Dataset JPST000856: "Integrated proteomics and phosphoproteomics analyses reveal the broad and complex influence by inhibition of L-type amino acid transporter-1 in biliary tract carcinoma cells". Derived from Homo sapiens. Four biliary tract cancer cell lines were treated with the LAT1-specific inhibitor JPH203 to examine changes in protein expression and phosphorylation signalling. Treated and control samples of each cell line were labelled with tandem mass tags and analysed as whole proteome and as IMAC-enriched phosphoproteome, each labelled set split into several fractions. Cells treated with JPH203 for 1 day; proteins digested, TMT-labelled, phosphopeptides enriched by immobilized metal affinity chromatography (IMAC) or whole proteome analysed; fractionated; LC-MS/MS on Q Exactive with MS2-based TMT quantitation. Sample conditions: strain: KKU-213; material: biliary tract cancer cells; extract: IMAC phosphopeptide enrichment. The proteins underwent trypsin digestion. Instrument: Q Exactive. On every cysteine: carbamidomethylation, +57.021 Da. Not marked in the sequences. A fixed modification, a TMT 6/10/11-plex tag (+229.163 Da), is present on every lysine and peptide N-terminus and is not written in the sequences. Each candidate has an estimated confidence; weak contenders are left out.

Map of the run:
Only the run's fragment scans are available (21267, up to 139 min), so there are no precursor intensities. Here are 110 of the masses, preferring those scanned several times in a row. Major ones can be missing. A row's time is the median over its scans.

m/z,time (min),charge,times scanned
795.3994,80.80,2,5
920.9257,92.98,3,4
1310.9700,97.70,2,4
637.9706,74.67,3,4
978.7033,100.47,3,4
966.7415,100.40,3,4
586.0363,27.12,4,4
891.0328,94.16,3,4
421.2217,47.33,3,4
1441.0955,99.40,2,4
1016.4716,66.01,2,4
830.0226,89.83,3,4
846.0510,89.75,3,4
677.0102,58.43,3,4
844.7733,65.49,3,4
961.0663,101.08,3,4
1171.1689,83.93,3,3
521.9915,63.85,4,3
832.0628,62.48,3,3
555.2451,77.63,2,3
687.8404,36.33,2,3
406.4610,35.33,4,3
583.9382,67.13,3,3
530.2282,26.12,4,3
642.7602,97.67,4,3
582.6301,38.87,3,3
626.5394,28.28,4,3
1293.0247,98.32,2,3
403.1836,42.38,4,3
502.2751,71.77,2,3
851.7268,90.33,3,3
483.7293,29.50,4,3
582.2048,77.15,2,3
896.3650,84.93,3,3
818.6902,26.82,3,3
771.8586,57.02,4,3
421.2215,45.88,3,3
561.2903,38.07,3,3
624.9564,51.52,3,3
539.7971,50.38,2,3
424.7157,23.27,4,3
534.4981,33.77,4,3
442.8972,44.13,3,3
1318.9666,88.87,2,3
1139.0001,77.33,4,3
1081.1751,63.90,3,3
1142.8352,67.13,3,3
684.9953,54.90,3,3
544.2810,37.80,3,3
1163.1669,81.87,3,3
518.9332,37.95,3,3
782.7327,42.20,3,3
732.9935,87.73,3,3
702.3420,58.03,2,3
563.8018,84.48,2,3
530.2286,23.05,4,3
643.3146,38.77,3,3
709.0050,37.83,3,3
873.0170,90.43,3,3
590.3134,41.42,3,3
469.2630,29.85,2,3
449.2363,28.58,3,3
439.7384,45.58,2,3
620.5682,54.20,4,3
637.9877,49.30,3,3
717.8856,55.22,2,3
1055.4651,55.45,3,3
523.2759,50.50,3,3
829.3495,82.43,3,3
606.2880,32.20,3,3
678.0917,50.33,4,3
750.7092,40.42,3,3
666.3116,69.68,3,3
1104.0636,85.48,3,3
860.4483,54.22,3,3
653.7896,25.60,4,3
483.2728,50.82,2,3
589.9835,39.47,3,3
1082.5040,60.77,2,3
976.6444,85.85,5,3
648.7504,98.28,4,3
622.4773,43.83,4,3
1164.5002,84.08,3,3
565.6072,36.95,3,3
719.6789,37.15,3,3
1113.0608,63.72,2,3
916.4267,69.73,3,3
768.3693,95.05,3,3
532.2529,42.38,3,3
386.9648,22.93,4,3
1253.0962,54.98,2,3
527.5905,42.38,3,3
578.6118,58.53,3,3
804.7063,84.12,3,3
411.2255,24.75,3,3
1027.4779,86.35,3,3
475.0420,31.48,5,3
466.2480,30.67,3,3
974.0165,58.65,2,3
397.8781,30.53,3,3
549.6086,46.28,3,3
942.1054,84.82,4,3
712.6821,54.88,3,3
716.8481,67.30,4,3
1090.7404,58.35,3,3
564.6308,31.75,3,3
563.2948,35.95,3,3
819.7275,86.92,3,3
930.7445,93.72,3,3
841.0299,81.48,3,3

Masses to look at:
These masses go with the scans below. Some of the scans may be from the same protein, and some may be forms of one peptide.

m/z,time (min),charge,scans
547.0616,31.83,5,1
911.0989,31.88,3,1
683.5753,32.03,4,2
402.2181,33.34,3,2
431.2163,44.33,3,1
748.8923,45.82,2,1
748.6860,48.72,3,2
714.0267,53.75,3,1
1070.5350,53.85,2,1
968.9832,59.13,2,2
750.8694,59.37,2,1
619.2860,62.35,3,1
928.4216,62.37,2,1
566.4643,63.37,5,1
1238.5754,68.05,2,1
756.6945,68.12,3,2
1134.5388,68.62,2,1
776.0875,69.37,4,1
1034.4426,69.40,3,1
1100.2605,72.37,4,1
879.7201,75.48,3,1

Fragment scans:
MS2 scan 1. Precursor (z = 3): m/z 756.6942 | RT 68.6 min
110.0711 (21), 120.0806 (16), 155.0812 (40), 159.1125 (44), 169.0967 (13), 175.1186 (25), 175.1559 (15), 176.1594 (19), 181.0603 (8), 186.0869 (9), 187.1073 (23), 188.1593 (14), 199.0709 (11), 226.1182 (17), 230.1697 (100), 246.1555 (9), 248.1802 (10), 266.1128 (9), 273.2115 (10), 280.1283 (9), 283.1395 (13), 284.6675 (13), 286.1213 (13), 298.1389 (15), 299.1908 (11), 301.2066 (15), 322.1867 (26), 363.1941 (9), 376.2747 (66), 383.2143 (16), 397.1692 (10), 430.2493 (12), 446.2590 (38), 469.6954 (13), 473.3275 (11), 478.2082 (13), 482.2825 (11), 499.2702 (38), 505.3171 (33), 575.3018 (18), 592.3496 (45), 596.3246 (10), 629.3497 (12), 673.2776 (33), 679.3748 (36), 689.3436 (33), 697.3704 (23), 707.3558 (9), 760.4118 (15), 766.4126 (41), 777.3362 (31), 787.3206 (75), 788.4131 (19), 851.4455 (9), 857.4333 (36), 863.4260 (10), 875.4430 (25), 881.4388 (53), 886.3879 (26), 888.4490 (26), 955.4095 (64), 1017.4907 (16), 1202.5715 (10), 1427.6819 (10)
Leading candidate: S[Phospho]FENVSVESVDSSSEK (high, 99%)
Source protein: Rho GTPase-activating protein 29 (ARHGAP29, Q52LW3)
Assignments: 376.2747 = y1 | 505.3171 = y2 | 592.3496 = y3 | 679.3748 = y4 | 766.4126 = y5 | 881.4388 = y6 | 397.1692 = b1 | 673.2776 = b3 | 787.3206 = b4 | 886.3879 = b5 | 863.4260 = y6-H2O | 446.2590 = b2-H3PO4 | 575.3018 = b3-H3PO4 | 689.3436 = b4-H3PO4 | 788.4131 = b5-H3PO4 | 875.4430 = b6-H3PO4 | 955.4095 = b6-H2O | 159.1125 = int VS-CO | 169.0967 = int VS-H2O | 187.1073 = int VS | 120.0806 = immonium F | 230.1697 = intact tag

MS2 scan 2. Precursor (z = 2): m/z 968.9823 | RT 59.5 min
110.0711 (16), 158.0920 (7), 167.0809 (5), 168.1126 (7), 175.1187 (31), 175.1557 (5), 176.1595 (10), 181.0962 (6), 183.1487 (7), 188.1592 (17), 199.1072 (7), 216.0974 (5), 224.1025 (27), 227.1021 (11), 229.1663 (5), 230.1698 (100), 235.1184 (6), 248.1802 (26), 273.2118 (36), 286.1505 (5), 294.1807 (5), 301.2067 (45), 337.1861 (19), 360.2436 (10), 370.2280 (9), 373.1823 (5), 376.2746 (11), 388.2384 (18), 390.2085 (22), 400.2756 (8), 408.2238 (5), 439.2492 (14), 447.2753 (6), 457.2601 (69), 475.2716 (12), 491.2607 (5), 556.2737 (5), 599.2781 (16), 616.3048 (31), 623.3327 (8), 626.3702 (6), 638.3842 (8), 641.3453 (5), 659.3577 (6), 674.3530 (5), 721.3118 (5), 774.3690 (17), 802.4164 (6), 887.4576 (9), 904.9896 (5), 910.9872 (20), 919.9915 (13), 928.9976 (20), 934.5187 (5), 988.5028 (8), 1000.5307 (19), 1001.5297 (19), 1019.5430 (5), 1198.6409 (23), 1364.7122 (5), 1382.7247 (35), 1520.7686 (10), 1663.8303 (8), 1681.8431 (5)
Leading candidate: ASS[Phospho]PSPLTIGTPESQR (medium, 75%); alternatively ASSPS[Phospho]PLTIGTPESQR (very low, 20%)
Same sequence; the site is what is uncertain.
Source protein: mRNA-decapping enzyme 1A (DCP1A, Q9NPI6)
Assignments (top candidate): 175.1187 = y1 | 390.2085 = y3 | 616.3048 = y5 | 774.3690 = y7 | 887.4576 = y8 | 988.5028 = y9 | 1198.6409 = y11 | 1382.7247 = y13 | 301.2067 = b1 | 388.2384 = b2 | 158.0920 = y1-NH3 | 286.1505 = y2-NH3 | 373.1823 = y3-NH3 | 599.2781 = y5-NH3 | 1364.7122 = y13-H2O | 370.2280 = b2-H2O | 457.2601 = b3-H3PO4 | 641.3453 = b5-H3PO4 | 721.3118 = b5-H2O | 273.2118 = a1 | 360.2436 = a2 | 919.9915 = parent-H3PO4^2+ | 181.0962 = int TP-H2O | 199.1072 = int TP | 216.0974 = int SQ | 227.1021 = int PE | 230.1698 = intact tag

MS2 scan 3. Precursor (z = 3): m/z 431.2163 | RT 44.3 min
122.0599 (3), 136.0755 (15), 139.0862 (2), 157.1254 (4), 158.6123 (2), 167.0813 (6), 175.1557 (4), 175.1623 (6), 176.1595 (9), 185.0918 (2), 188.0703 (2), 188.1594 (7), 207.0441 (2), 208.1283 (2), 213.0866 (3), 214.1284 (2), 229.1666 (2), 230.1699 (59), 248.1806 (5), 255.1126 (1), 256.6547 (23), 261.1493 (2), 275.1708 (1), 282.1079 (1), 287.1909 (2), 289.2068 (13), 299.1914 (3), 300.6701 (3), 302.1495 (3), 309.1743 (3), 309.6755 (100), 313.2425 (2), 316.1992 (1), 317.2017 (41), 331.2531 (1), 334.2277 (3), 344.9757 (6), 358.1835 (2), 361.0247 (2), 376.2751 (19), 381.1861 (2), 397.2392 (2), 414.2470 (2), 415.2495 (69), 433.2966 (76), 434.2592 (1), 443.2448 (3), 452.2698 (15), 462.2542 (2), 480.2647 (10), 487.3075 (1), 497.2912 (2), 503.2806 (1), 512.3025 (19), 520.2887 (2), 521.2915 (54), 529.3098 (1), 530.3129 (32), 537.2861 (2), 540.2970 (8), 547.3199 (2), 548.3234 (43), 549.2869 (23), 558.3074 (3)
Leading candidate: SYS[Phospho]PDGK (high, 99%)
Source protein: Matrin-3 (MATR3, P43243)
Assignments: 376.2751 = y1 | 433.2966 = y2 | 548.3234 = y3 | 317.2017 = b1 | 480.2647 = b2 | 530.3129 = y3-H2O | 462.2542 = b2-H2O | 549.2869 = b3-H3PO4 | 289.2068 = a1 | 452.2698 = a2 | 136.0755 = immonium Y | 230.1699 = intact tag

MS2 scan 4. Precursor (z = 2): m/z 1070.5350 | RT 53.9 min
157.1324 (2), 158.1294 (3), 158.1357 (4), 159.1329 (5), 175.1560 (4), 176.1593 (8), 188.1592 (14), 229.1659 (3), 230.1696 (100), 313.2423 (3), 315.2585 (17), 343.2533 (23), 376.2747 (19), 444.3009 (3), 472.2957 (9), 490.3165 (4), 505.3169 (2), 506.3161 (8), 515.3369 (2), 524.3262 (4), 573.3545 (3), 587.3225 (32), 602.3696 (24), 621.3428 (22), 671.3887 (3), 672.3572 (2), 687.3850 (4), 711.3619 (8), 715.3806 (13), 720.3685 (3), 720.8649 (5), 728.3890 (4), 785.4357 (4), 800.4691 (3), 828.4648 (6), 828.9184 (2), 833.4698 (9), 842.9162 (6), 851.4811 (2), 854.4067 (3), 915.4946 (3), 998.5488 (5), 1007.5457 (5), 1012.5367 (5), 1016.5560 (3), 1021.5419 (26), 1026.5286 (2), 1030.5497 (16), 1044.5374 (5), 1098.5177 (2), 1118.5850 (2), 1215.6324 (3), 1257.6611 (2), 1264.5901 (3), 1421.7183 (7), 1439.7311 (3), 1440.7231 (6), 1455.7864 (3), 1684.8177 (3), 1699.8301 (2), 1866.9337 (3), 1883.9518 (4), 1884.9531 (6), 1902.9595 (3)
Leading candidate: LEDQLSEGRNS[Phospho]PEK (high, 99%)
Source protein: Zinc finger protein 318 (ZNF318, Q5VUA4)
Assignments: 376.2747 = y1 | 505.3169 = y2 | 602.3696 = y3 | 343.2533 = b1 | 472.2957 = b2 | 587.3225 = b3 | 715.3806 = b4 | 828.4648 = b5 | 915.4946 = b6 | 1044.5374 = b7 | 1257.6611 = b9 | 671.3887 = y4-H3PO4 | 785.4357 = y5-H3PO4 | 998.5488 = y7-H3PO4 | 728.3890 = y11-H3PO4^2+ | 1699.8301 = y13-H3PO4 | 1026.5286 = b7-H2O | 1440.7231 = b11-H3PO4 | 720.8649 = b11-H3PO4^2+ | 315.2585 = a1 | 444.3009 = a2 | 687.3850 = a4 | 800.4691 = a5 | 1021.5419 = parent-H3PO4^2+ | 230.1696 = intact tag

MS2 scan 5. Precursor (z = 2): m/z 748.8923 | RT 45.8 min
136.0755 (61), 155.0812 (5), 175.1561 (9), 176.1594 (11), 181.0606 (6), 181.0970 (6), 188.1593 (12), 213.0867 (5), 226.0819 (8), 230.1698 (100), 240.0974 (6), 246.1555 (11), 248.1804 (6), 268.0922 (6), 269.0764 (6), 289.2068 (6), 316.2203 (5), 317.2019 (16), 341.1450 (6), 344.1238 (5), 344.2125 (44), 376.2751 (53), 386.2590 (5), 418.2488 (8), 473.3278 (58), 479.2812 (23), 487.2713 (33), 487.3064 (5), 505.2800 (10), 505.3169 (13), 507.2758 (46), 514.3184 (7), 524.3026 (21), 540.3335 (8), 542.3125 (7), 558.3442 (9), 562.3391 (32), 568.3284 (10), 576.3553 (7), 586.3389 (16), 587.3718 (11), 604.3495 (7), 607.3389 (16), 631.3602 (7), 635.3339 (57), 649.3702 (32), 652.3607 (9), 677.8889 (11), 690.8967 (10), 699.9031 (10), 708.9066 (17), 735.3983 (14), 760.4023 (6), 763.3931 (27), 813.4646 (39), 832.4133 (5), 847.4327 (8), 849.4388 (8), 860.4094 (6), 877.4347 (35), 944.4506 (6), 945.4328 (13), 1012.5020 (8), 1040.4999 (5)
Leading candidate: STS[Phospho]VPENPK (fairly high, 95%)
Source protein: Glucocorticoid receptor (NR3C1, P04150)
Assignments: 376.2751 = y1 | 473.3278 = y2 | 587.3718 = y3 | 813.4646 = y5 | 317.2019 = b1 | 418.2488 = b2 | 487.2713 = b3-H3PO4 | 586.3389 = b4-H3PO4 | 289.2068 = a1 | 699.9031 = parent-H3PO4^2+ | 341.1450 = int PEN | 230.1698 = intact tag

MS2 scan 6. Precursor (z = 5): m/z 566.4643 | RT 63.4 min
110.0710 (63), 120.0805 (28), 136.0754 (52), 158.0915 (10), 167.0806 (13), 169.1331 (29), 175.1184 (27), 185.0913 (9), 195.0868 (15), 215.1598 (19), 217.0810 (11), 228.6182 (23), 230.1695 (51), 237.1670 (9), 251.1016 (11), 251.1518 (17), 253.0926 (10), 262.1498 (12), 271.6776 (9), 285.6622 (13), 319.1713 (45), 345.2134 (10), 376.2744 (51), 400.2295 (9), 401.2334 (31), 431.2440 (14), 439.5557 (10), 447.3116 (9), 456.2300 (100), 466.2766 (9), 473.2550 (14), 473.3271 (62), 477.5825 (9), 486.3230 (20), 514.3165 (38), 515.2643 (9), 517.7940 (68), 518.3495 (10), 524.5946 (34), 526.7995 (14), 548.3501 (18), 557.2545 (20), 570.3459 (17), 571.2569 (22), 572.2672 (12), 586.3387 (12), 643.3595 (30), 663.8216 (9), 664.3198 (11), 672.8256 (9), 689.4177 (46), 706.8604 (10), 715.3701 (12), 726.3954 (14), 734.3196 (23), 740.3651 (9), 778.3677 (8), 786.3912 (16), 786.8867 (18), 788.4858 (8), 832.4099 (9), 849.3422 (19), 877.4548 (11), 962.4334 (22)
Leading candidate: RDS[Phospho]FDDRGPSLNPVLDYDHGSR selected as M+1 (high, 98%)
Source protein: Matrin-3 (MATR3, P43243)
Assignments: 175.1184 = y1 | 262.1498 = y2 | 319.1713 = y3 | 456.2300 = y4 | 228.6182 = y4^2+ | 571.2569 = y5 | 734.3196 = y6 | 849.3422 = y7 | 962.4334 = y8 | 251.1518 = b2^2+ | 557.2545 = b12^3+ | 158.0915 = y1-NH3 | 285.6622 = b3-H3PO4^2+ | 832.4099 = b5-H3PO4 | 672.8256 = b10-H3PO4^2+ | 786.3912 = b12-H3PO4^2+ | 110.0710 = immonium H | 120.0805 = immonium F | 136.0754 = immonium Y | 230.1695 = intact tag | 786.8867 = b12-H3PO4^2+ isotope

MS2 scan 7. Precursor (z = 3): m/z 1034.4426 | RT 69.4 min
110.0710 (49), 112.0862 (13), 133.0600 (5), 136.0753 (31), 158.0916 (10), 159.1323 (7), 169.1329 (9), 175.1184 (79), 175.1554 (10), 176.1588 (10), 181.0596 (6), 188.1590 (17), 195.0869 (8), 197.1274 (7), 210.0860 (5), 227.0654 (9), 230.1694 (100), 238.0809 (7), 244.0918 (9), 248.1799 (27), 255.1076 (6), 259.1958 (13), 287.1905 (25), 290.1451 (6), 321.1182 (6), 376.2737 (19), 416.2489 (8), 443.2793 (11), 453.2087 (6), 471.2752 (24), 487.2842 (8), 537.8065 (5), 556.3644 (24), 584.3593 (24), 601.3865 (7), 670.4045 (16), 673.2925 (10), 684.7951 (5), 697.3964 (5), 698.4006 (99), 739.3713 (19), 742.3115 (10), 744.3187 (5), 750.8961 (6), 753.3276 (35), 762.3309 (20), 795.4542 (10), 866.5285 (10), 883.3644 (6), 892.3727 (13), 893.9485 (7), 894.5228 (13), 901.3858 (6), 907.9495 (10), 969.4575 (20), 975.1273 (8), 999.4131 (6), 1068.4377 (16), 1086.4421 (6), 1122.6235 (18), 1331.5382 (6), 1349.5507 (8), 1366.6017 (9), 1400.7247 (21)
Leading candidate: GPSLNPVLDYDHGS[Phospho]RSQES[Phospho]GYYDR (low, 55%); alternatively GPSLNPVLDY[Phospho]DHGSRSQES[Phospho]GYYDR (very low, 35%); alternatively GPSLNPVLDYDHGSRS[Phospho]QES[Phospho]GYYDR (very low, 10%)
Same sequence; the site is what is uncertain.
Source protein: Matrin-3 (MATR3, P43243)
Assignments (top candidate): 175.1184 = y1 | 290.1451 = y2 | 453.2087 = y3 | 673.2925 = y5 | 287.1905 = b1 | 471.2752 = b3 | 584.3593 = b4 | 698.4006 = b5 | 795.4542 = b6 | 894.5228 = b7 | 1122.6235 = b9 | 1400.7247 = b11 | 158.0916 = y1-NH3 | 742.3115 = y6-H3PO4 | 999.4131 = y8-H3PO4 | 1086.4421 = y9-H3PO4 | 259.1958 = a1 | 443.2793 = a3 | 556.3644 = a4 | 670.4045 = a5 | 866.5285 = a7 | 169.1329 = int PV-CO | 195.0869 = int HG | 197.1274 = int PV | 110.0710 = immonium H | 112.0862 = immonium R-NH3 | 136.0753 = immonium Y | 230.1694 = intact tag

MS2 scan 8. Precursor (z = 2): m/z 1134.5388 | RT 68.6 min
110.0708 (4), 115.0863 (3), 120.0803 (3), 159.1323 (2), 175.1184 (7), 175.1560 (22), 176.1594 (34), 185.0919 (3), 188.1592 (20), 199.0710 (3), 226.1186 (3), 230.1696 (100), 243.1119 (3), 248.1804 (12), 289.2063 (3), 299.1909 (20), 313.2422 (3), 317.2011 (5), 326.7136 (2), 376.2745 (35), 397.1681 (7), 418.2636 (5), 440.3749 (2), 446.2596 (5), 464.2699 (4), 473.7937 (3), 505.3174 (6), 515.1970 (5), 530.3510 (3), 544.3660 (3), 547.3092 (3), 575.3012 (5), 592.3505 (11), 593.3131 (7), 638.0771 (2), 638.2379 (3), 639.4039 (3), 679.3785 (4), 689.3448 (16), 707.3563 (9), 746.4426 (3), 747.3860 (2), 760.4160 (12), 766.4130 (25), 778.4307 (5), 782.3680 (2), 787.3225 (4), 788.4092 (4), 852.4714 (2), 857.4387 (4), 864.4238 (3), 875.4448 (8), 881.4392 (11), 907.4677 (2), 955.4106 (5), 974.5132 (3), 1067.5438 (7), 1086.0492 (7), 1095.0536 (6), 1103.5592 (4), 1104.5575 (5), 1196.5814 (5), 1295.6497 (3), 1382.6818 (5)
The same neutral mass as scan 1, at another charge and at about the same time. The peaks in common include that scan's b1, b4, y1, y2, y3, y4, y5 and y6.
Leading candidate: S[Phospho]FENVSVESVDSSSEK (high, 99%)
Source protein: Rho GTPase-activating protein 29 (ARHGAP29, Q52LW3)
Assignments: 376.2745 = y1 | 505.3174 = y2 | 592.3505 = y3 | 679.3785 = y4 | 766.4130 = y5 | 881.4392 = y6 | 1067.5438 = y8 | 1196.5814 = y9 | 1295.6497 = y10 | 1382.6818 = y11 | 397.1681 = b1 | 787.3225 = b4 | 446.2596 = b2-H3PO4 | 575.3012 = b3-H3PO4 | 689.3448 = b4-H3PO4 | 788.4092 = b5-H3PO4 | 875.4448 = b6-H3PO4 | 955.4106 = b6-H2O | 974.5132 = b7-H3PO4 | 1103.5592 = b8-H3PO4 | 120.0803 = immonium F | 230.1696 = intact tag | 1104.5575 = b8-H3PO4 isotope

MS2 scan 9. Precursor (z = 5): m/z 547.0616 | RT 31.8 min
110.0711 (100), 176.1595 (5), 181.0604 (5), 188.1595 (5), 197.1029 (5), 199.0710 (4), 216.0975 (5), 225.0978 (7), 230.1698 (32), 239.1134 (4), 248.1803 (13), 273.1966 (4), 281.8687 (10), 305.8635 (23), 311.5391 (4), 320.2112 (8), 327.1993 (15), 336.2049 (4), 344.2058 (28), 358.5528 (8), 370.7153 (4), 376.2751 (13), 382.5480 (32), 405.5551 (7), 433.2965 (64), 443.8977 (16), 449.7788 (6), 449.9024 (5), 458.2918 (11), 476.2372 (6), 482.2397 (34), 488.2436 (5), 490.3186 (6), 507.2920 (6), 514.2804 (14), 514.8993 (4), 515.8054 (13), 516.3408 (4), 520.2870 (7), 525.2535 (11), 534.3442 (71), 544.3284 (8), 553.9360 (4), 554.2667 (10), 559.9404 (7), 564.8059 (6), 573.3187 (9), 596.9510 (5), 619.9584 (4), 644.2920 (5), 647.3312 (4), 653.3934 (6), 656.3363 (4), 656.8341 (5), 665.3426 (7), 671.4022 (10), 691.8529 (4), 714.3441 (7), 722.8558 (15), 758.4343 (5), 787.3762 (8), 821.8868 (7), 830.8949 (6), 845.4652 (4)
Leading candidate: GRKDDDS[Phospho]DDESQSSHTGK (high, 99%)
Source protein: E3 UFM1-protein ligase 1 (UFL1, O94874)
Assignments: 376.2751 = y1 | 433.2965 = y2 | 534.3442 = y3 | 671.4022 = y4 | 336.2049 = y4^2+ | 758.4343 = y5 | 845.4652 = y6 | 458.2918 = b4^2+ | 305.8635 = b4^3+ | 515.8054 = b5^2+ | 344.2058 = b5^3+ | 573.3187 = b6^2+ | 382.5480 = b6^3+ | 514.8993 = b9^3+ | 653.3934 = y4-H2O | 327.1993 = y4-H2O^2+ | 370.7153 = y5-H2O^2+ | 449.7788 = b4-NH3^2+ | 507.2920 = b5-NH3^2+ | 564.8059 = b6-NH3^2+ | 665.3426 = b8-H3PO4^2+ | 722.8558 = b9-H3PO4^2+ | 787.3762 = b10-H3PO4^2+ | 830.8949 = b11-H3PO4^2+ | 197.1029 = int SH-CO | 216.0975 = int SQ | 225.0978 = int SH | 239.1134 = int HT | 110.0711 = immonium H | 230.1698 = intact tag

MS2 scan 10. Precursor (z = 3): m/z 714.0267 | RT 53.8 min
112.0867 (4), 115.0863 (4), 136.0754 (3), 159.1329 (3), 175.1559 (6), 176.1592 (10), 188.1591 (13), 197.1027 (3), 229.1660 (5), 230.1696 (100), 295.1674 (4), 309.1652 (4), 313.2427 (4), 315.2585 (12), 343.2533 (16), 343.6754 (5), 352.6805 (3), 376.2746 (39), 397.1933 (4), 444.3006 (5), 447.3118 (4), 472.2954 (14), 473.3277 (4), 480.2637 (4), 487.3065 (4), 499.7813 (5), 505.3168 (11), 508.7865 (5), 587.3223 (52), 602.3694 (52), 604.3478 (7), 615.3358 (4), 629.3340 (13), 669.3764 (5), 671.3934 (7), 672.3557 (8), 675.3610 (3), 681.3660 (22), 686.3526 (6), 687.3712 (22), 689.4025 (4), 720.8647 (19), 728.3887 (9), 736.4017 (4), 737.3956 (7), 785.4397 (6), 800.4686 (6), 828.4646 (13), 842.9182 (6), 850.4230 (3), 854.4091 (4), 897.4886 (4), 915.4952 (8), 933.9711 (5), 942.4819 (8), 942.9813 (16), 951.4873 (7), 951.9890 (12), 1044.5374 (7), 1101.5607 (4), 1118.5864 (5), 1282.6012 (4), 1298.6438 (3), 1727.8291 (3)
The same neutral mass as scan 4, at another charge and at about the same time. Recurring here: that scan's b2, b3, b5, b6, b7, y1, y2 and y3.
Leading candidate: LEDQLSEGRNS[Phospho]PEK (high, 99%)
Source protein: Zinc finger protein 318 (ZNF318, Q5VUA4)
Assignments: 376.2746 = y1 | 505.3168 = y2 | 602.3694 = y3 | 343.2533 = b1 | 472.2954 = b2 | 587.3223 = b3 | 828.4646 = b5 | 915.4952 = b6 | 1044.5374 = b7 | 1101.5607 = b8 | 629.3340 = b9^2+ | 686.3526 = b10^2+ | 487.3065 = y2-H2O | 671.3934 = y4-H3PO4 | 785.4397 = y5-H3PO4 | 499.7813 = y7-H3PO4^2+ | 728.3887 = y11-H3PO4^2+ | 850.4230 = y13-H3PO4^2+ | 897.4886 = b6-H2O | 720.8647 = b11-H3PO4^2+ | 315.2585 = a1 | 444.3006 = a2 | 800.4686 = a5 | 681.3660 = parent-H3PO4^3+ | 112.0867 = immonium R-NH3 | 230.1696 = intact tag

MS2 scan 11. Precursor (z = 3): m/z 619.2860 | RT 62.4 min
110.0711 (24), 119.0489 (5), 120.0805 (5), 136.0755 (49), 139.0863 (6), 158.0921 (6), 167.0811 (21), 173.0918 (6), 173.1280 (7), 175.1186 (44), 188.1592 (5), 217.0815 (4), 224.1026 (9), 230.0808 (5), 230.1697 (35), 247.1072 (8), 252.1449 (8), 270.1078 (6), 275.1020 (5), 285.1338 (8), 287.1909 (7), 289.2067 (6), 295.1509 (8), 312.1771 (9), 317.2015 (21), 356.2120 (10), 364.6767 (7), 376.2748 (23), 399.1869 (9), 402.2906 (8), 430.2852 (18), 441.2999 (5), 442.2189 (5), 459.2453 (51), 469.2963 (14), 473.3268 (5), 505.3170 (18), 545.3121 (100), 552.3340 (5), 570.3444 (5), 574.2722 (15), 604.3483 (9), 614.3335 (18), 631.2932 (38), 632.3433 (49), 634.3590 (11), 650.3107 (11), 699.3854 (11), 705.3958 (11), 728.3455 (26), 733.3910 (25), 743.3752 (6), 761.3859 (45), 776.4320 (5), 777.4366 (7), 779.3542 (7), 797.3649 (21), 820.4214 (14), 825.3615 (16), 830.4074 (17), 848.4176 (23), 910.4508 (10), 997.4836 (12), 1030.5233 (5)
Leading candidate: SLDSESIS[Phospho]PGDFHR (high, 99%)
Source protein: Rho GTPase-activating protein 29 (ARHGAP29, Q52LW3)
Assignments: 175.1186 = y1 | 312.1771 = y2 | 459.2453 = y3 | 574.2722 = y4 | 631.2932 = y5 | 728.3455 = y6 | 364.6767 = y6^2+ | 317.2015 = b1 | 430.2852 = b2 | 545.3121 = b3 | 632.3433 = b4 | 761.3859 = b5 | 848.4176 = b6 | 158.0921 = y1-NH3 | 295.1509 = y2-NH3 | 442.2189 = y3-NH3 | 797.3649 = y7-H3PO4 | 399.1869 = y7-H3PO4^2+ | 910.4508 = y8-H3PO4 | 997.4836 = y9-H3PO4 | 614.3335 = b4-H2O | 743.3752 = b5-H2O | 830.4074 = b6-H2O | 1030.5233 = b8-H3PO4 | 289.2067 = a1 | 402.2906 = a2 | 604.3483 = a4 | 733.3910 = a5 | 820.4214 = a6 | 217.0815 = int SE | 270.1078 = int PGD | 285.1338 = int FH | 110.0711 = immonium H | 120.0805 = immonium F | 230.1697 = intact tag

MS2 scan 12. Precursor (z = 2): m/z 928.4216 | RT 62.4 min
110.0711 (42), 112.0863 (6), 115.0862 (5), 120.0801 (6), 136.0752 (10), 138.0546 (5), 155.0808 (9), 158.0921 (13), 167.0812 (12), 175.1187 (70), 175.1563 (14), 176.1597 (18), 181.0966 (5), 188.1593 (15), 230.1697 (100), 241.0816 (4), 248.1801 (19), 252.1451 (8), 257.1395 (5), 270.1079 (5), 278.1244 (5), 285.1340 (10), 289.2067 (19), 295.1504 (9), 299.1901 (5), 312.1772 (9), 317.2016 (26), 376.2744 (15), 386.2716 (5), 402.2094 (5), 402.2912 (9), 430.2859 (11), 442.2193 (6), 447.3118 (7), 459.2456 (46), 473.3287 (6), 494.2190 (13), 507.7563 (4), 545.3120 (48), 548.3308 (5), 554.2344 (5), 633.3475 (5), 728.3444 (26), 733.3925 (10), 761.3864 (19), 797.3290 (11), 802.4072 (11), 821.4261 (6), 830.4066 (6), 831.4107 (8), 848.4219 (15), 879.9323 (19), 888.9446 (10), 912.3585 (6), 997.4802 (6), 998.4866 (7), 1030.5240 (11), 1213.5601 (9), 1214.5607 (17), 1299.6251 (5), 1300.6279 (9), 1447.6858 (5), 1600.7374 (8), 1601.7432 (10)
Same neutral mass as scan 11, at another charge and at about the same time. Shared peaks include scan 11's b2, b3, b5, b6, y1, y2, y3 and y6.
Leading candidate: SLDSESIS[Phospho]PGDFHR (high, 98%)
Source protein: Rho GTPase-activating protein 29 (ARHGAP29, Q52LW3)
Assignments: 175.1187 = y1 | 312.1772 = y2 | 459.2456 = y3 | 728.3444 = y6 | 317.2016 = b1 | 430.2859 = b2 | 545.3120 = b3 | 761.3864 = b5 | 848.4219 = b6 | 158.0921 = y1-NH3 | 295.1504 = y2-NH3 | 442.2193 = y3-NH3 | 997.4802 = y9-H3PO4 | 1213.5601 = y11-H3PO4 | 830.4066 = b6-H2O | 1030.5240 = b8-H3PO4 | 1299.6251 = b11-H3PO4 | 289.2067 = a1 | 402.2912 = a2 | 733.3925 = a5 | 155.0808 = int PG | 257.1395 = int FH-CO | 270.1079 = int PGD | 285.1340 = int FH | 554.2344 = int PGDFH | 110.0711 = immonium H | 112.0863 = immonium R-NH3 | 120.0801 = immonium F | 230.1697 = intact tag | 998.4866 = y9-H3PO4 isotope

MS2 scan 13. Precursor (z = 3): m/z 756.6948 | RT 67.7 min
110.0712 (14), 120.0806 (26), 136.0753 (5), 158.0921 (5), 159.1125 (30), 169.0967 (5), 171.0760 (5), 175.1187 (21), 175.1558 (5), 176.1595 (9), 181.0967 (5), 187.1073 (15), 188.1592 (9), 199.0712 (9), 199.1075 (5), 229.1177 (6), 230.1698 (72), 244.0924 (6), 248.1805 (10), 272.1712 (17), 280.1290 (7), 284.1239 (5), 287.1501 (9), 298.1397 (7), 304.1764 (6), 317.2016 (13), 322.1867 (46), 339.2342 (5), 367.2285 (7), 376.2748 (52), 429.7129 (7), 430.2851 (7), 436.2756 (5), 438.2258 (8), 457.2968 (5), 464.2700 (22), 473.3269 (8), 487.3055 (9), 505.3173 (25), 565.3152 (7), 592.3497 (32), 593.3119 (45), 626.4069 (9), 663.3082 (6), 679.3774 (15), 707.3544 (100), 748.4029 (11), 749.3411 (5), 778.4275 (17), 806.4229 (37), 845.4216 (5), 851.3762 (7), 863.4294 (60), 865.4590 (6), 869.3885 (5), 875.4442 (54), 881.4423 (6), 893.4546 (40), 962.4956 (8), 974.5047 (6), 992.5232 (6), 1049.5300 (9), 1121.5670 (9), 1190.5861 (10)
Same neutral mass as scan 8, at another charge. A modification may sit on another residue here, which would move the fragments between the two sites. The peaks in common include that scan's y1, y2, y3 and y4.
Leading candidate: SFENVSVESVDS[Phospho]SSEK (fairly high, 90%); alternatively SFENVSVES[Phospho]VDSSSEK (very low, 5%)
Same sequence; the site is what is uncertain.
Source protein: Rho GTPase-activating protein 29 (ARHGAP29, Q52LW3)
Assignments (top candidate): 376.2748 = y1 | 505.3173 = y2 | 592.3497 = y3 | 679.3774 = y4 | 317.2016 = b1 | 464.2700 = b2 | 593.3119 = b3 | 707.3544 = b4 | 806.4229 = b5 | 893.4546 = b6 | 992.5232 = b7 | 1121.5670 = b8 | 487.3055 = y2-H2O | 748.4029 = y5-H3PO4 | 863.4294 = y6-H3PO4 | 962.4956 = y7-H3PO4 | 1049.5300 = y8-H3PO4 | 875.4442 = b6-H2O | 974.5047 = b7-H2O | 1190.5861 = b9-H2O | 436.2756 = a2 | 565.3152 = a3 | 778.4275 = a5 | 865.4590 = a6 | 159.1125 = int VS-CO | 169.0967 = int VS-H2O | 187.1073 = int VS | 229.1177 = int VE | 244.0924 = int EN | 120.0806 = immonium F | 230.1698 = intact tag

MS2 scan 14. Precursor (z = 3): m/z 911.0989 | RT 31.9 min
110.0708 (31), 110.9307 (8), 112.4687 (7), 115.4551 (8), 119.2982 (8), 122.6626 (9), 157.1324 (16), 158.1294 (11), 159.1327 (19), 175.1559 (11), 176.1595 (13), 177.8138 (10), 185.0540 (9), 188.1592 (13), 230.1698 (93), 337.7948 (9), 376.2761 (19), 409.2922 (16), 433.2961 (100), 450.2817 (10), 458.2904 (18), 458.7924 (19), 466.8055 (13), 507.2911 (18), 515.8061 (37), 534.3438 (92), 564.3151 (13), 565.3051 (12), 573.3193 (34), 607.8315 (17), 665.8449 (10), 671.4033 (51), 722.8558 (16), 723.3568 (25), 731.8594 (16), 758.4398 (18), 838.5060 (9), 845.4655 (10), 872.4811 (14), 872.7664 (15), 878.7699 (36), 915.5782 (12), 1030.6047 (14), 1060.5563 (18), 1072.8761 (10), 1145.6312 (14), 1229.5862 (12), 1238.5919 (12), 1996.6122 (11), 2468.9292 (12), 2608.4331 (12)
Same neutral mass as scan 9, in a different charge state and at about the same time. Shared peaks include that scan's b5^2+, b6^2+, y1, y2, y3, y4, y5 and y6.
Leading candidate: GRKDDDS[Phospho]DDESQSSHTGK (high, 99%)
Source protein: E3 UFM1-protein ligase 1 (UFL1, O94874)
Assignments: 376.2761 = y1 | 433.2961 = y2 | 534.3438 = y3 | 671.4033 = y4 | 758.4398 = y5 | 845.4655 = y6 | 1060.5563 = y8 | 915.5782 = b4 | 458.2904 = b4^2+ | 1030.6047 = b5 | 515.8061 = b5^2+ | 1145.6312 = b6 | 573.3193 = b6^2+ | 507.2911 = b5-NH3^2+ | 564.3151 = b6-H2O^2+ | 607.8315 = b7-H3PO4^2+ | 722.8558 = b9-H3PO4^2+ | 110.0708 = immonium H | 230.1698 = intact tag | 458.7924 = b4^2+ isotope | 723.3568 = b9-H3PO4^2+ isotope

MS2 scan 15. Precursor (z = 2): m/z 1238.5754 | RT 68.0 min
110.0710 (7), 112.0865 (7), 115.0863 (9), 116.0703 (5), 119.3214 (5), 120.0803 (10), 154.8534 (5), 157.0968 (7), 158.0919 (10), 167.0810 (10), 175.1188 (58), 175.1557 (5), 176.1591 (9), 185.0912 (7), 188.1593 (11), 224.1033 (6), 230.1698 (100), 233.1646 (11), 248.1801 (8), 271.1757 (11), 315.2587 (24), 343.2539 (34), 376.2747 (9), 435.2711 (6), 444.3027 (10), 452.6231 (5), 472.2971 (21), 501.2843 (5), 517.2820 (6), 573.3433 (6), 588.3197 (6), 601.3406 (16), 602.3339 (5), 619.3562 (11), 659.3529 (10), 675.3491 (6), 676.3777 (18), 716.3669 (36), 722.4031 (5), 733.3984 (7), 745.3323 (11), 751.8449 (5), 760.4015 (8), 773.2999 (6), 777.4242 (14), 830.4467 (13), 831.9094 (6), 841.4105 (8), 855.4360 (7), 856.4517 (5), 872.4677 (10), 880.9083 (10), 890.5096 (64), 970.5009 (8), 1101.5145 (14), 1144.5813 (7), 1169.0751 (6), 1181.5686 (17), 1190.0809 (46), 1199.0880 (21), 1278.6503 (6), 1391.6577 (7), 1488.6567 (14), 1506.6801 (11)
Leading candidate: IEEDRCS[Phospho]NSADITGPSFIR (low, 55%); alternatively IEEDRCSNS[Phospho]ADITGPSFIR (low, 40%)
Same sequence; the site is what is uncertain.
Source protein: Rho GTPase-activating protein 29 (ARHGAP29, Q52LW3)
Assignments (top candidate): 175.1188 = y1 | 435.2711 = y3 | 619.3562 = y5 | 676.3777 = y6 | 777.4242 = y7 | 890.5096 = y8 | 343.2539 = b1 | 472.2971 = b2 | 601.3406 = b3 | 716.3669 = b4 | 872.4677 = b5 | 158.0919 = y1-NH3 | 271.1757 = y2-NH3 | 602.3339 = y5-NH3 | 659.3529 = y6-NH3 | 760.4015 = y7-NH3 | 831.9094 = y15-H3PO4^2+ | 855.4360 = b5-NH3 | 1101.5145 = b7-H3PO4 | 1488.6567 = b11-H3PO4 | 315.2587 = a1 | 444.3027 = a2 | 573.3433 = a3 | 157.0968 = int PS-CO | 167.0810 = int PS-H2O | 185.0912 = int PS | 112.0865 = immonium R-NH3 | 120.0803 = immonium F | 230.1698 = intact tag

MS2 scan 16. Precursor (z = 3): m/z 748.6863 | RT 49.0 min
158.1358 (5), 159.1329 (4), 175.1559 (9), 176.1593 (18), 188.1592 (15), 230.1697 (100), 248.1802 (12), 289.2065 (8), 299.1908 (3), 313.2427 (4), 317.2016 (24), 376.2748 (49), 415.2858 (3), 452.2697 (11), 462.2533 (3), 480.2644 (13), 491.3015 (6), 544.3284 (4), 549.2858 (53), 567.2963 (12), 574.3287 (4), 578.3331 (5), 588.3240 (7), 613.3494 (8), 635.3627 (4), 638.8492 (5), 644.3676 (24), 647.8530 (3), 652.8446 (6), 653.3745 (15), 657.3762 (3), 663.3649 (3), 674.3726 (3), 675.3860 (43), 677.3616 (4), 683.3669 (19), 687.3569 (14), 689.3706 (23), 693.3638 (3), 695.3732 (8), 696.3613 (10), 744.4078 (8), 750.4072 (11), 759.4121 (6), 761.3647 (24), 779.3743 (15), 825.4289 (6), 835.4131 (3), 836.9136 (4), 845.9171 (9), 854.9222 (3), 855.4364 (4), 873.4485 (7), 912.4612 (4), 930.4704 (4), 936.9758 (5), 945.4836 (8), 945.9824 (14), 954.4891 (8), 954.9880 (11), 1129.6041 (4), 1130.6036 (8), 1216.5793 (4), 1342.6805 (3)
Against scan 3, this peptide measures about 952.41 Da heavier. Recurring here: scan 3's b1, b2 and y1.
Leading candidate: SYS[Phospho]PDGKES[Phospho]PSDK (high, 99%)
Source protein: Matrin-3 (MATR3, P43243)
Assignments: 376.2748 = y1 | 491.3015 = y2 | 578.3331 = y3 | 675.3860 = y4 | 317.2016 = b1 | 480.2644 = b2 | 657.3762 = y4-H2O | 744.4078 = y5-H3PO4 | 873.4485 = y6-H3PO4 | 644.3676 = y8-H3PO4^2+ | 750.4072 = y10-H3PO4^2+ | 462.2533 = b2-H2O | 549.2858 = b3-H3PO4 | 761.3647 = b5-H3PO4 | 588.3240 = b7-H3PO4^2+ | 652.8446 = b8-H3PO4^2+ | 289.2065 = a1 | 452.2697 = a2 | 415.2858 = int GK | 544.3284 = int GKE | 230.1697 = intact tag

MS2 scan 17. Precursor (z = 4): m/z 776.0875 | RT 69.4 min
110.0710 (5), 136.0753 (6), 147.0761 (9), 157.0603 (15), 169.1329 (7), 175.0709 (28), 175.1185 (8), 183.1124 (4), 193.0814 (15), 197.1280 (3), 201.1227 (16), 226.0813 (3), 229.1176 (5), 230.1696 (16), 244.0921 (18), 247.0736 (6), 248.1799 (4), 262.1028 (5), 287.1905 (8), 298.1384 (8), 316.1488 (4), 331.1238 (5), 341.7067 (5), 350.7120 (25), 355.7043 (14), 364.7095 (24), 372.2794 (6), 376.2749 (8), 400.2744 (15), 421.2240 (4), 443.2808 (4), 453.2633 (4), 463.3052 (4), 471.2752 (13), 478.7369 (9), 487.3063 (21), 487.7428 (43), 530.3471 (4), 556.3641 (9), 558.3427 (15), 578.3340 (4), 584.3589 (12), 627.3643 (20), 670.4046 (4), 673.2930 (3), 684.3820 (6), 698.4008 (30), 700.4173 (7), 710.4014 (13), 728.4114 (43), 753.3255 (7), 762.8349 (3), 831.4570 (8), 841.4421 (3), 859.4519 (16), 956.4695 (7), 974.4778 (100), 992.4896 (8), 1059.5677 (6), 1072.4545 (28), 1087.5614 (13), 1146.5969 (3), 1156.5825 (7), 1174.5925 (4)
Leading candidate: GPSLNPVLDY[Phospho]DHGSRSQES[Phospho]GYYDR (very low, 15%); alternatively GPSLNPVLDYDHGSRS[Phospho]QES[Phospho]GYYDR (very low, 10%); alternatively GPSLNPVLDYDHGSRSQESGY[Phospho]Y[Phospho]DR (very low, 10%); alternatively GPSLNPVLDY[Phospho]DHGSRSQESGYY[Phospho]DR (very low, 10%); alternatively other (low, 55%)
Same sequence; the site is what is uncertain.
Source protein: Matrin-3 (MATR3, P43243), if the peptide is right
Assignments (top candidate): 175.1185 = y1 | 673.2930 = y5 | 287.1905 = b1 | 471.2752 = b3 | 584.3589 = b4 | 698.4008 = b5 | 453.2633 = b3-H2O | 443.2808 = a3 | 556.3641 = a4 | 670.4046 = a5 | 110.0710 = immonium H | 136.0753 = immonium Y | 230.1696 = intact tag

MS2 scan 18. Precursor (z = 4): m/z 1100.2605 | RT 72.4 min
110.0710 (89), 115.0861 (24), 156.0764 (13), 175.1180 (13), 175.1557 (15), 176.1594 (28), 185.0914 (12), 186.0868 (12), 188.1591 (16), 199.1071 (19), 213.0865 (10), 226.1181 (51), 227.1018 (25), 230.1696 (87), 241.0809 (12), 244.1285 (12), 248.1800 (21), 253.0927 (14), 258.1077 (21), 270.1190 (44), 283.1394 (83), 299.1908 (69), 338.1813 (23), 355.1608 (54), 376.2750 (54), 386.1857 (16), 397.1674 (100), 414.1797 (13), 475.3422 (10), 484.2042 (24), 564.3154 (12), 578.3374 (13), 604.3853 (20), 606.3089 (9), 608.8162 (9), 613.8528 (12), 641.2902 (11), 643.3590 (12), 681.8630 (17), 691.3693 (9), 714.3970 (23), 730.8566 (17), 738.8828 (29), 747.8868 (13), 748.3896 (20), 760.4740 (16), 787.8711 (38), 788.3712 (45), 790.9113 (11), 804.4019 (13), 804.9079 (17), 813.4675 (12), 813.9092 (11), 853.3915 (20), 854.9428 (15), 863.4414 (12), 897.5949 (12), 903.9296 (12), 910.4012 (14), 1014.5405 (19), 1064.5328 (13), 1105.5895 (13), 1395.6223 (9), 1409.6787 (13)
Leading candidate: S[Phospho]PPREQVIEDNMVPQGMPEQETTVGAIQDHTESSVHN selected as M+2 (low, 50%); alternatively S[Phospho]PPREQVIEDNMVPQGMPEQETTVGAIQ[Deamidated]DHTESSVHN selected as M+1 (very low, 5%); alternatively other (low, 45%)
A deamidated peptide is hard to tell from a heavier isotope of the unmodified one.
Source protein: Zinc finger protein 318 (ZNF318, Q5VUA4), if the peptide is right
Assignments (top candidate): 270.1190 = y2 | 910.4012 = y8 | 397.1674 = b1 | 608.8162 = b8^2+ | 730.8566 = b10^2+ | 787.8711 = b11^2+ | 853.3915 = b12^2+ | 253.0927 = y2-NH3 | 681.8630 = b10-H3PO4^2+ | 738.8828 = b11-H3PO4^2+ | 804.4019 = b12-H3PO4^2+ | 283.1394 = int PQG | 355.1608 = int PEQ | 414.1797 = int PQGM | 484.2042 = int PEQE | 110.0710 = immonium H | 230.1696 = intact tag | 788.3712 = b11^2+ isotope | 804.9079 = b12-H3PO4^2+ isotope

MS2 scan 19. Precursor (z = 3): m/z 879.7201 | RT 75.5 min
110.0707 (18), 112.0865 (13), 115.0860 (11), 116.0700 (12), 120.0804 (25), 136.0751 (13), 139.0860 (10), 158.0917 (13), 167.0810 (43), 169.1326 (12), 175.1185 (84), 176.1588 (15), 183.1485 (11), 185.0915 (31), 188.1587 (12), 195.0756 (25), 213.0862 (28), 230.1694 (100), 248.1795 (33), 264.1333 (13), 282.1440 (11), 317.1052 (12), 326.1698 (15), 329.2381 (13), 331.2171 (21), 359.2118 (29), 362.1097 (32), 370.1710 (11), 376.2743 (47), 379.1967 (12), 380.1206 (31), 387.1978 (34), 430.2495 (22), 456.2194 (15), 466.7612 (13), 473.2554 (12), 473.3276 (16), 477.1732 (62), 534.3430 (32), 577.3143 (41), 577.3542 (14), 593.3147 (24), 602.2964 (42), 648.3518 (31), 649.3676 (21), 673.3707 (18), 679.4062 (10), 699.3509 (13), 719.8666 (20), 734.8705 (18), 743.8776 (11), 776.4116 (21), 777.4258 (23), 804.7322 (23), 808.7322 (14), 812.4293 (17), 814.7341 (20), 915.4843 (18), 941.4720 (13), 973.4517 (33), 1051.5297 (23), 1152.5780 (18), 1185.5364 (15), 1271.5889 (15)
Leading candidate: EAFAQRPSS[Phospho]APDLMCLS[Phospho]PDR (medium, 70%); alternatively EAFAQRPS[Phospho]SAPDLMCLS[Phospho]PDR (very low, 30%)
Same sequence; the site is what is uncertain.
Source protein: M-phase inducer phosphatase 2 (CDC25B, P30305)
Assignments (top candidate): 175.1185 = y1 | 387.1978 = y3 | 359.2118 = b1 | 430.2495 = b2 | 577.3143 = b3 | 648.3518 = b4 | 776.4116 = b5 | 466.7612 = b6^2+ | 158.0917 = y1-NH3 | 370.1710 = y3-NH3 | 456.2194 = y4-H3PO4 | 973.4517 = y8-H3PO4 | 1185.5364 = y10-H3PO4 | 915.4843 = b6-NH3 | 593.3147 = b9-H3PO4^2+ | 734.8705 = b12-H3PO4^2+ | 331.2171 = a1 | 326.1698 = int PDL | 112.0865 = immonium R-NH3 | 120.0804 = immonium F | 230.1694 = intact tag

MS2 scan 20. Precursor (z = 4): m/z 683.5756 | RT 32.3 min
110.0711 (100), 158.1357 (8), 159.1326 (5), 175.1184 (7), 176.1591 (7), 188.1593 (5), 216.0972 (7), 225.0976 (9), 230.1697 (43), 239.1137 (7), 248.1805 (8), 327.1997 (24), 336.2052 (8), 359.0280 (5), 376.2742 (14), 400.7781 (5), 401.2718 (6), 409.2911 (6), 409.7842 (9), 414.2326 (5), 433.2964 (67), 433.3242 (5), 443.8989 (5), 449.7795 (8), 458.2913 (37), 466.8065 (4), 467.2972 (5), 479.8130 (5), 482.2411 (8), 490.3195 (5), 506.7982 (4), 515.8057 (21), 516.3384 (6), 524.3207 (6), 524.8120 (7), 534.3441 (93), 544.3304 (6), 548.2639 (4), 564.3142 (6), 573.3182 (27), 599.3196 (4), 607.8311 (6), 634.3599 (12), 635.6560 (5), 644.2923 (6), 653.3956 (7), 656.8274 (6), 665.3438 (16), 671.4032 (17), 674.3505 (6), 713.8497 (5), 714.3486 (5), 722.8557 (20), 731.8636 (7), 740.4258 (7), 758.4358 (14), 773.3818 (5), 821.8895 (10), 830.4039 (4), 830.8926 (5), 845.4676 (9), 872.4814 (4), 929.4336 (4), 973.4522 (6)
The same neutral mass as scan 14, in a different charge state and at about the same time. Recurring here: scan 14's b5^2+, b6^2+, y1, y2, y3, y4, y5 and y6.
Leading candidate: GRKDDDS[Phospho]DDESQSSHTGK (high, 98%)
Source protein: E3 UFM1-protein ligase 1 (UFL1, O94874)
Assignments: 376.2742 = y1 | 433.2964 = y2 | 534.3441 = y3 | 671.4032 = y4 | 336.2052 = y4^2+ | 758.4358 = y5 | 845.4676 = y6 | 400.7781 = b3^2+ | 458.2913 = b4^2+ | 515.8057 = b5^2+ | 573.3182 = b6^2+ | 516.3384 = y3-H2O | 653.3956 = y4-H2O | 327.1997 = y4-H2O^2+ | 740.4258 = y5-H2O | 414.2326 = y6-H2O^2+ | 449.7795 = b4-NH3^2+ | 506.7982 = b5-H2O^2+ | 564.3142 = b6-H2O^2+ | 607.8311 = b7-H3PO4^2+ | 665.3438 = b8-H3PO4^2+ | 722.8557 = b9-H3PO4^2+ | 830.8926 = b11-H3PO4^2+ | 216.0972 = int SQ | 225.0976 = int SH | 239.1137 = int HT | 110.0711 = immonium H | 230.1697 = intact tag

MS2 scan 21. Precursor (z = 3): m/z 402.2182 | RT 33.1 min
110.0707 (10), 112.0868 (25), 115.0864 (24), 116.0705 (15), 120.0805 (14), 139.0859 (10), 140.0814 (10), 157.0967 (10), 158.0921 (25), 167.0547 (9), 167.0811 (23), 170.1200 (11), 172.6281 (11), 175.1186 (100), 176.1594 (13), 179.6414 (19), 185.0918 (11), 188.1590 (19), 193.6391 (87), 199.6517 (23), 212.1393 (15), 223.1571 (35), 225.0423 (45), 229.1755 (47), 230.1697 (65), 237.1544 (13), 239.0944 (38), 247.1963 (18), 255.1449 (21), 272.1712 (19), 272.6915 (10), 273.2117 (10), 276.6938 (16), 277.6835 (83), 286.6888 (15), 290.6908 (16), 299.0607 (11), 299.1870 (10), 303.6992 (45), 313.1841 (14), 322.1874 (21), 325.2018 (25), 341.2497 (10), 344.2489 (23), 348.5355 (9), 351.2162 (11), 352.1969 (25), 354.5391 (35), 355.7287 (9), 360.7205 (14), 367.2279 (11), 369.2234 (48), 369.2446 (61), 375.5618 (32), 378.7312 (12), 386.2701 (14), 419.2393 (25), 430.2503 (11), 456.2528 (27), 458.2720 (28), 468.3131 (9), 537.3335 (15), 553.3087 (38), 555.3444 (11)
Leading candidate: RVS[Phospho]PSPPR (high, 99%)
Source protein: Zinc finger protein 318 (ZNF318, Q5VUA4)
Assignments: 175.1186 = y1 | 272.1712 = y2 | 369.2234 = y3 | 456.2528 = y4 | 553.3087 = y5 | 386.2701 = b1 | 193.6391 = b1^2+ | 158.0921 = y1-NH3 | 255.1449 = y2-NH3 | 351.2162 = y3-H2O | 352.1969 = y3-NH3 | 468.3131 = b2-NH3 | 277.6835 = b3-H3PO4^2+ | 112.0868 = immonium R-NH3 | 230.1697 = intact tag

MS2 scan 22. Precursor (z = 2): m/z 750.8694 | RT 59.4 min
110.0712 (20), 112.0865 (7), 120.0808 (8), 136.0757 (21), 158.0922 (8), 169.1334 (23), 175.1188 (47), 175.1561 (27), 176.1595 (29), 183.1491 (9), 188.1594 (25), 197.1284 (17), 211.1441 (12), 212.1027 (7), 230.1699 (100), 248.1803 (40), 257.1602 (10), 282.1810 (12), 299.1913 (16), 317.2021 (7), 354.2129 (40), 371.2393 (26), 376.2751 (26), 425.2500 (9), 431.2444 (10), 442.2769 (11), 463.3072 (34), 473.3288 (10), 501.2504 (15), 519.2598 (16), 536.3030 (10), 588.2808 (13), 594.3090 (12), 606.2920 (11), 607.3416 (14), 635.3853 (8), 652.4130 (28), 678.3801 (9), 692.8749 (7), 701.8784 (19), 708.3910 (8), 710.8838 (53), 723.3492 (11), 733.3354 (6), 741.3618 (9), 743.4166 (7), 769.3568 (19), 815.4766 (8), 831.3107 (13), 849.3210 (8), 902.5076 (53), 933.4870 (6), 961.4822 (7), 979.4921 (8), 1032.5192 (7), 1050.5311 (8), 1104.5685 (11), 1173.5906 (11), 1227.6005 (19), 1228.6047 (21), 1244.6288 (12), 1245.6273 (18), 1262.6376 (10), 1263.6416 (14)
Leading candidate: S[Phospho]SDSYPLAPVR (fairly high, 85%); alternatively SS[Phospho]DSYPLAPVR (very low, 15%)
Same sequence; the site is what is uncertain.
Source protein: Rho GTPase-activating protein 29 (ARHGAP29, Q52LW3)
Assignments (top candidate): 175.1188 = y1 | 371.2393 = y3 | 442.2769 = y4 | 652.4130 = y6 | 815.4766 = y7 | 902.5076 = y8 | 1104.5685 = y10 | 849.3210 = b5 | 158.0922 = y1-NH3 | 257.1602 = y2-NH3 | 354.2129 = y3-NH3 | 425.2500 = y4-NH3 | 635.3853 = y6-NH3 | 501.2504 = b3-H3PO4 | 588.2808 = b4-H3PO4 | 831.3107 = b5-H2O | 961.4822 = b7-H3PO4 | 1032.5192 = b8-H3PO4 | 701.8784 = parent-H3PO4^2+ | 282.1810 = int PLA | 112.0865 = immonium R-NH3 | 136.0757 = immonium Y | 230.1699 = intact tag

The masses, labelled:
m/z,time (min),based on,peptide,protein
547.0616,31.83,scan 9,GRKDDDS[Phospho]DDESQSSHTGK,UFL1
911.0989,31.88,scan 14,GRKDDDS[Phospho]DDESQSSHTGK,UFL1
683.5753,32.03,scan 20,GRKDDDS[Phospho]DDESQSSHTGK,UFL1
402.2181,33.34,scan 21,RVS[Phospho]PSPPR,ZNF318
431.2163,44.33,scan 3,SYS[Phospho]PDGK,MATR3
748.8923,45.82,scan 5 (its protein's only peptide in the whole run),STS[Phospho]VPENPK,NR3C1 (rests on one peptide)
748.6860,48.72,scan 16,SYS[Phospho]PDGKES[Phospho]PSDK,MATR3
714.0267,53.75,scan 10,LEDQLSEGRNS[Phospho]PEK,ZNF318
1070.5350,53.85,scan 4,LEDQLSEGRNS[Phospho]PEK,ZNF318
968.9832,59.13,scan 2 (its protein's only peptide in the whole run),ASS[Phospho]PSPLTIGTPESQR (site uncertain),DCP1A (rests on one peptide)
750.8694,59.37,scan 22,S[Phospho]SDSYPLAPVR (site uncertain),ARHGAP29
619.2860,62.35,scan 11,SLDSESIS[Phospho]PGDFHR,ARHGAP29
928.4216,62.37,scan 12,SLDSESIS[Phospho]PGDFHR,ARHGAP29
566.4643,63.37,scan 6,RDS[Phospho]FDDRGPSLNPVLDYDHGSR selected as M+1,MATR3
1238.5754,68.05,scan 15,IEEDRCS[Phospho]NSADITGPSFIR (site uncertain),ARHGAP29
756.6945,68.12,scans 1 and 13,S[Phospho]FENVSVESVDSSSEK,ARHGAP29
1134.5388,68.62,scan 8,S[Phospho]FENVSVESVDSSSEK,ARHGAP29
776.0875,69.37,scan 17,GPSLNPVLDY[Phospho]DHGSRSQES[Phospho]GYYDR (only a guess),"MATR3, if the peptide is right"
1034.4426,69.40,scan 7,GPSLNPVLDYDHGS[Phospho]RSQES[Phospho]GYYDR (site uncertain),MATR3
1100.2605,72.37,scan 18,S[Phospho]PPREQVIEDNMVPQGMPEQETTVGAIQDHTESSVHN selected as M+2 (only a guess),"ZNF318, if the peptide is right"
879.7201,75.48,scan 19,EAFAQRPSS[Phospho]APDLMCLS[Phospho]PDR (site uncertain),CDC25B

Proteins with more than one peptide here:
- Scans 1, 8, 11, 12, 13, 15 and 22: 4 peptides of Rho GTPase-activating protein 29 (ARHGAP29, Q52LW3). These scans cover residues 171-186, 513-531, 552-565 and 1143-1153 of its 1261 residues.
- Scans 3, 6, 7 and 16: 4 peptides of Matrin-3 (MATR3, P43243). These scans cover residues 186-216 and 596-608 of its 847 residues. Scan 17 may belong here too.
- Scans 4, 10 and 21: 2 peptides of Zinc finger protein 318 (ZNF318, Q5VUA4). These scans cover residues 77-84 and 1233-1246 of its 2279 residues. Scan 18 may belong here too.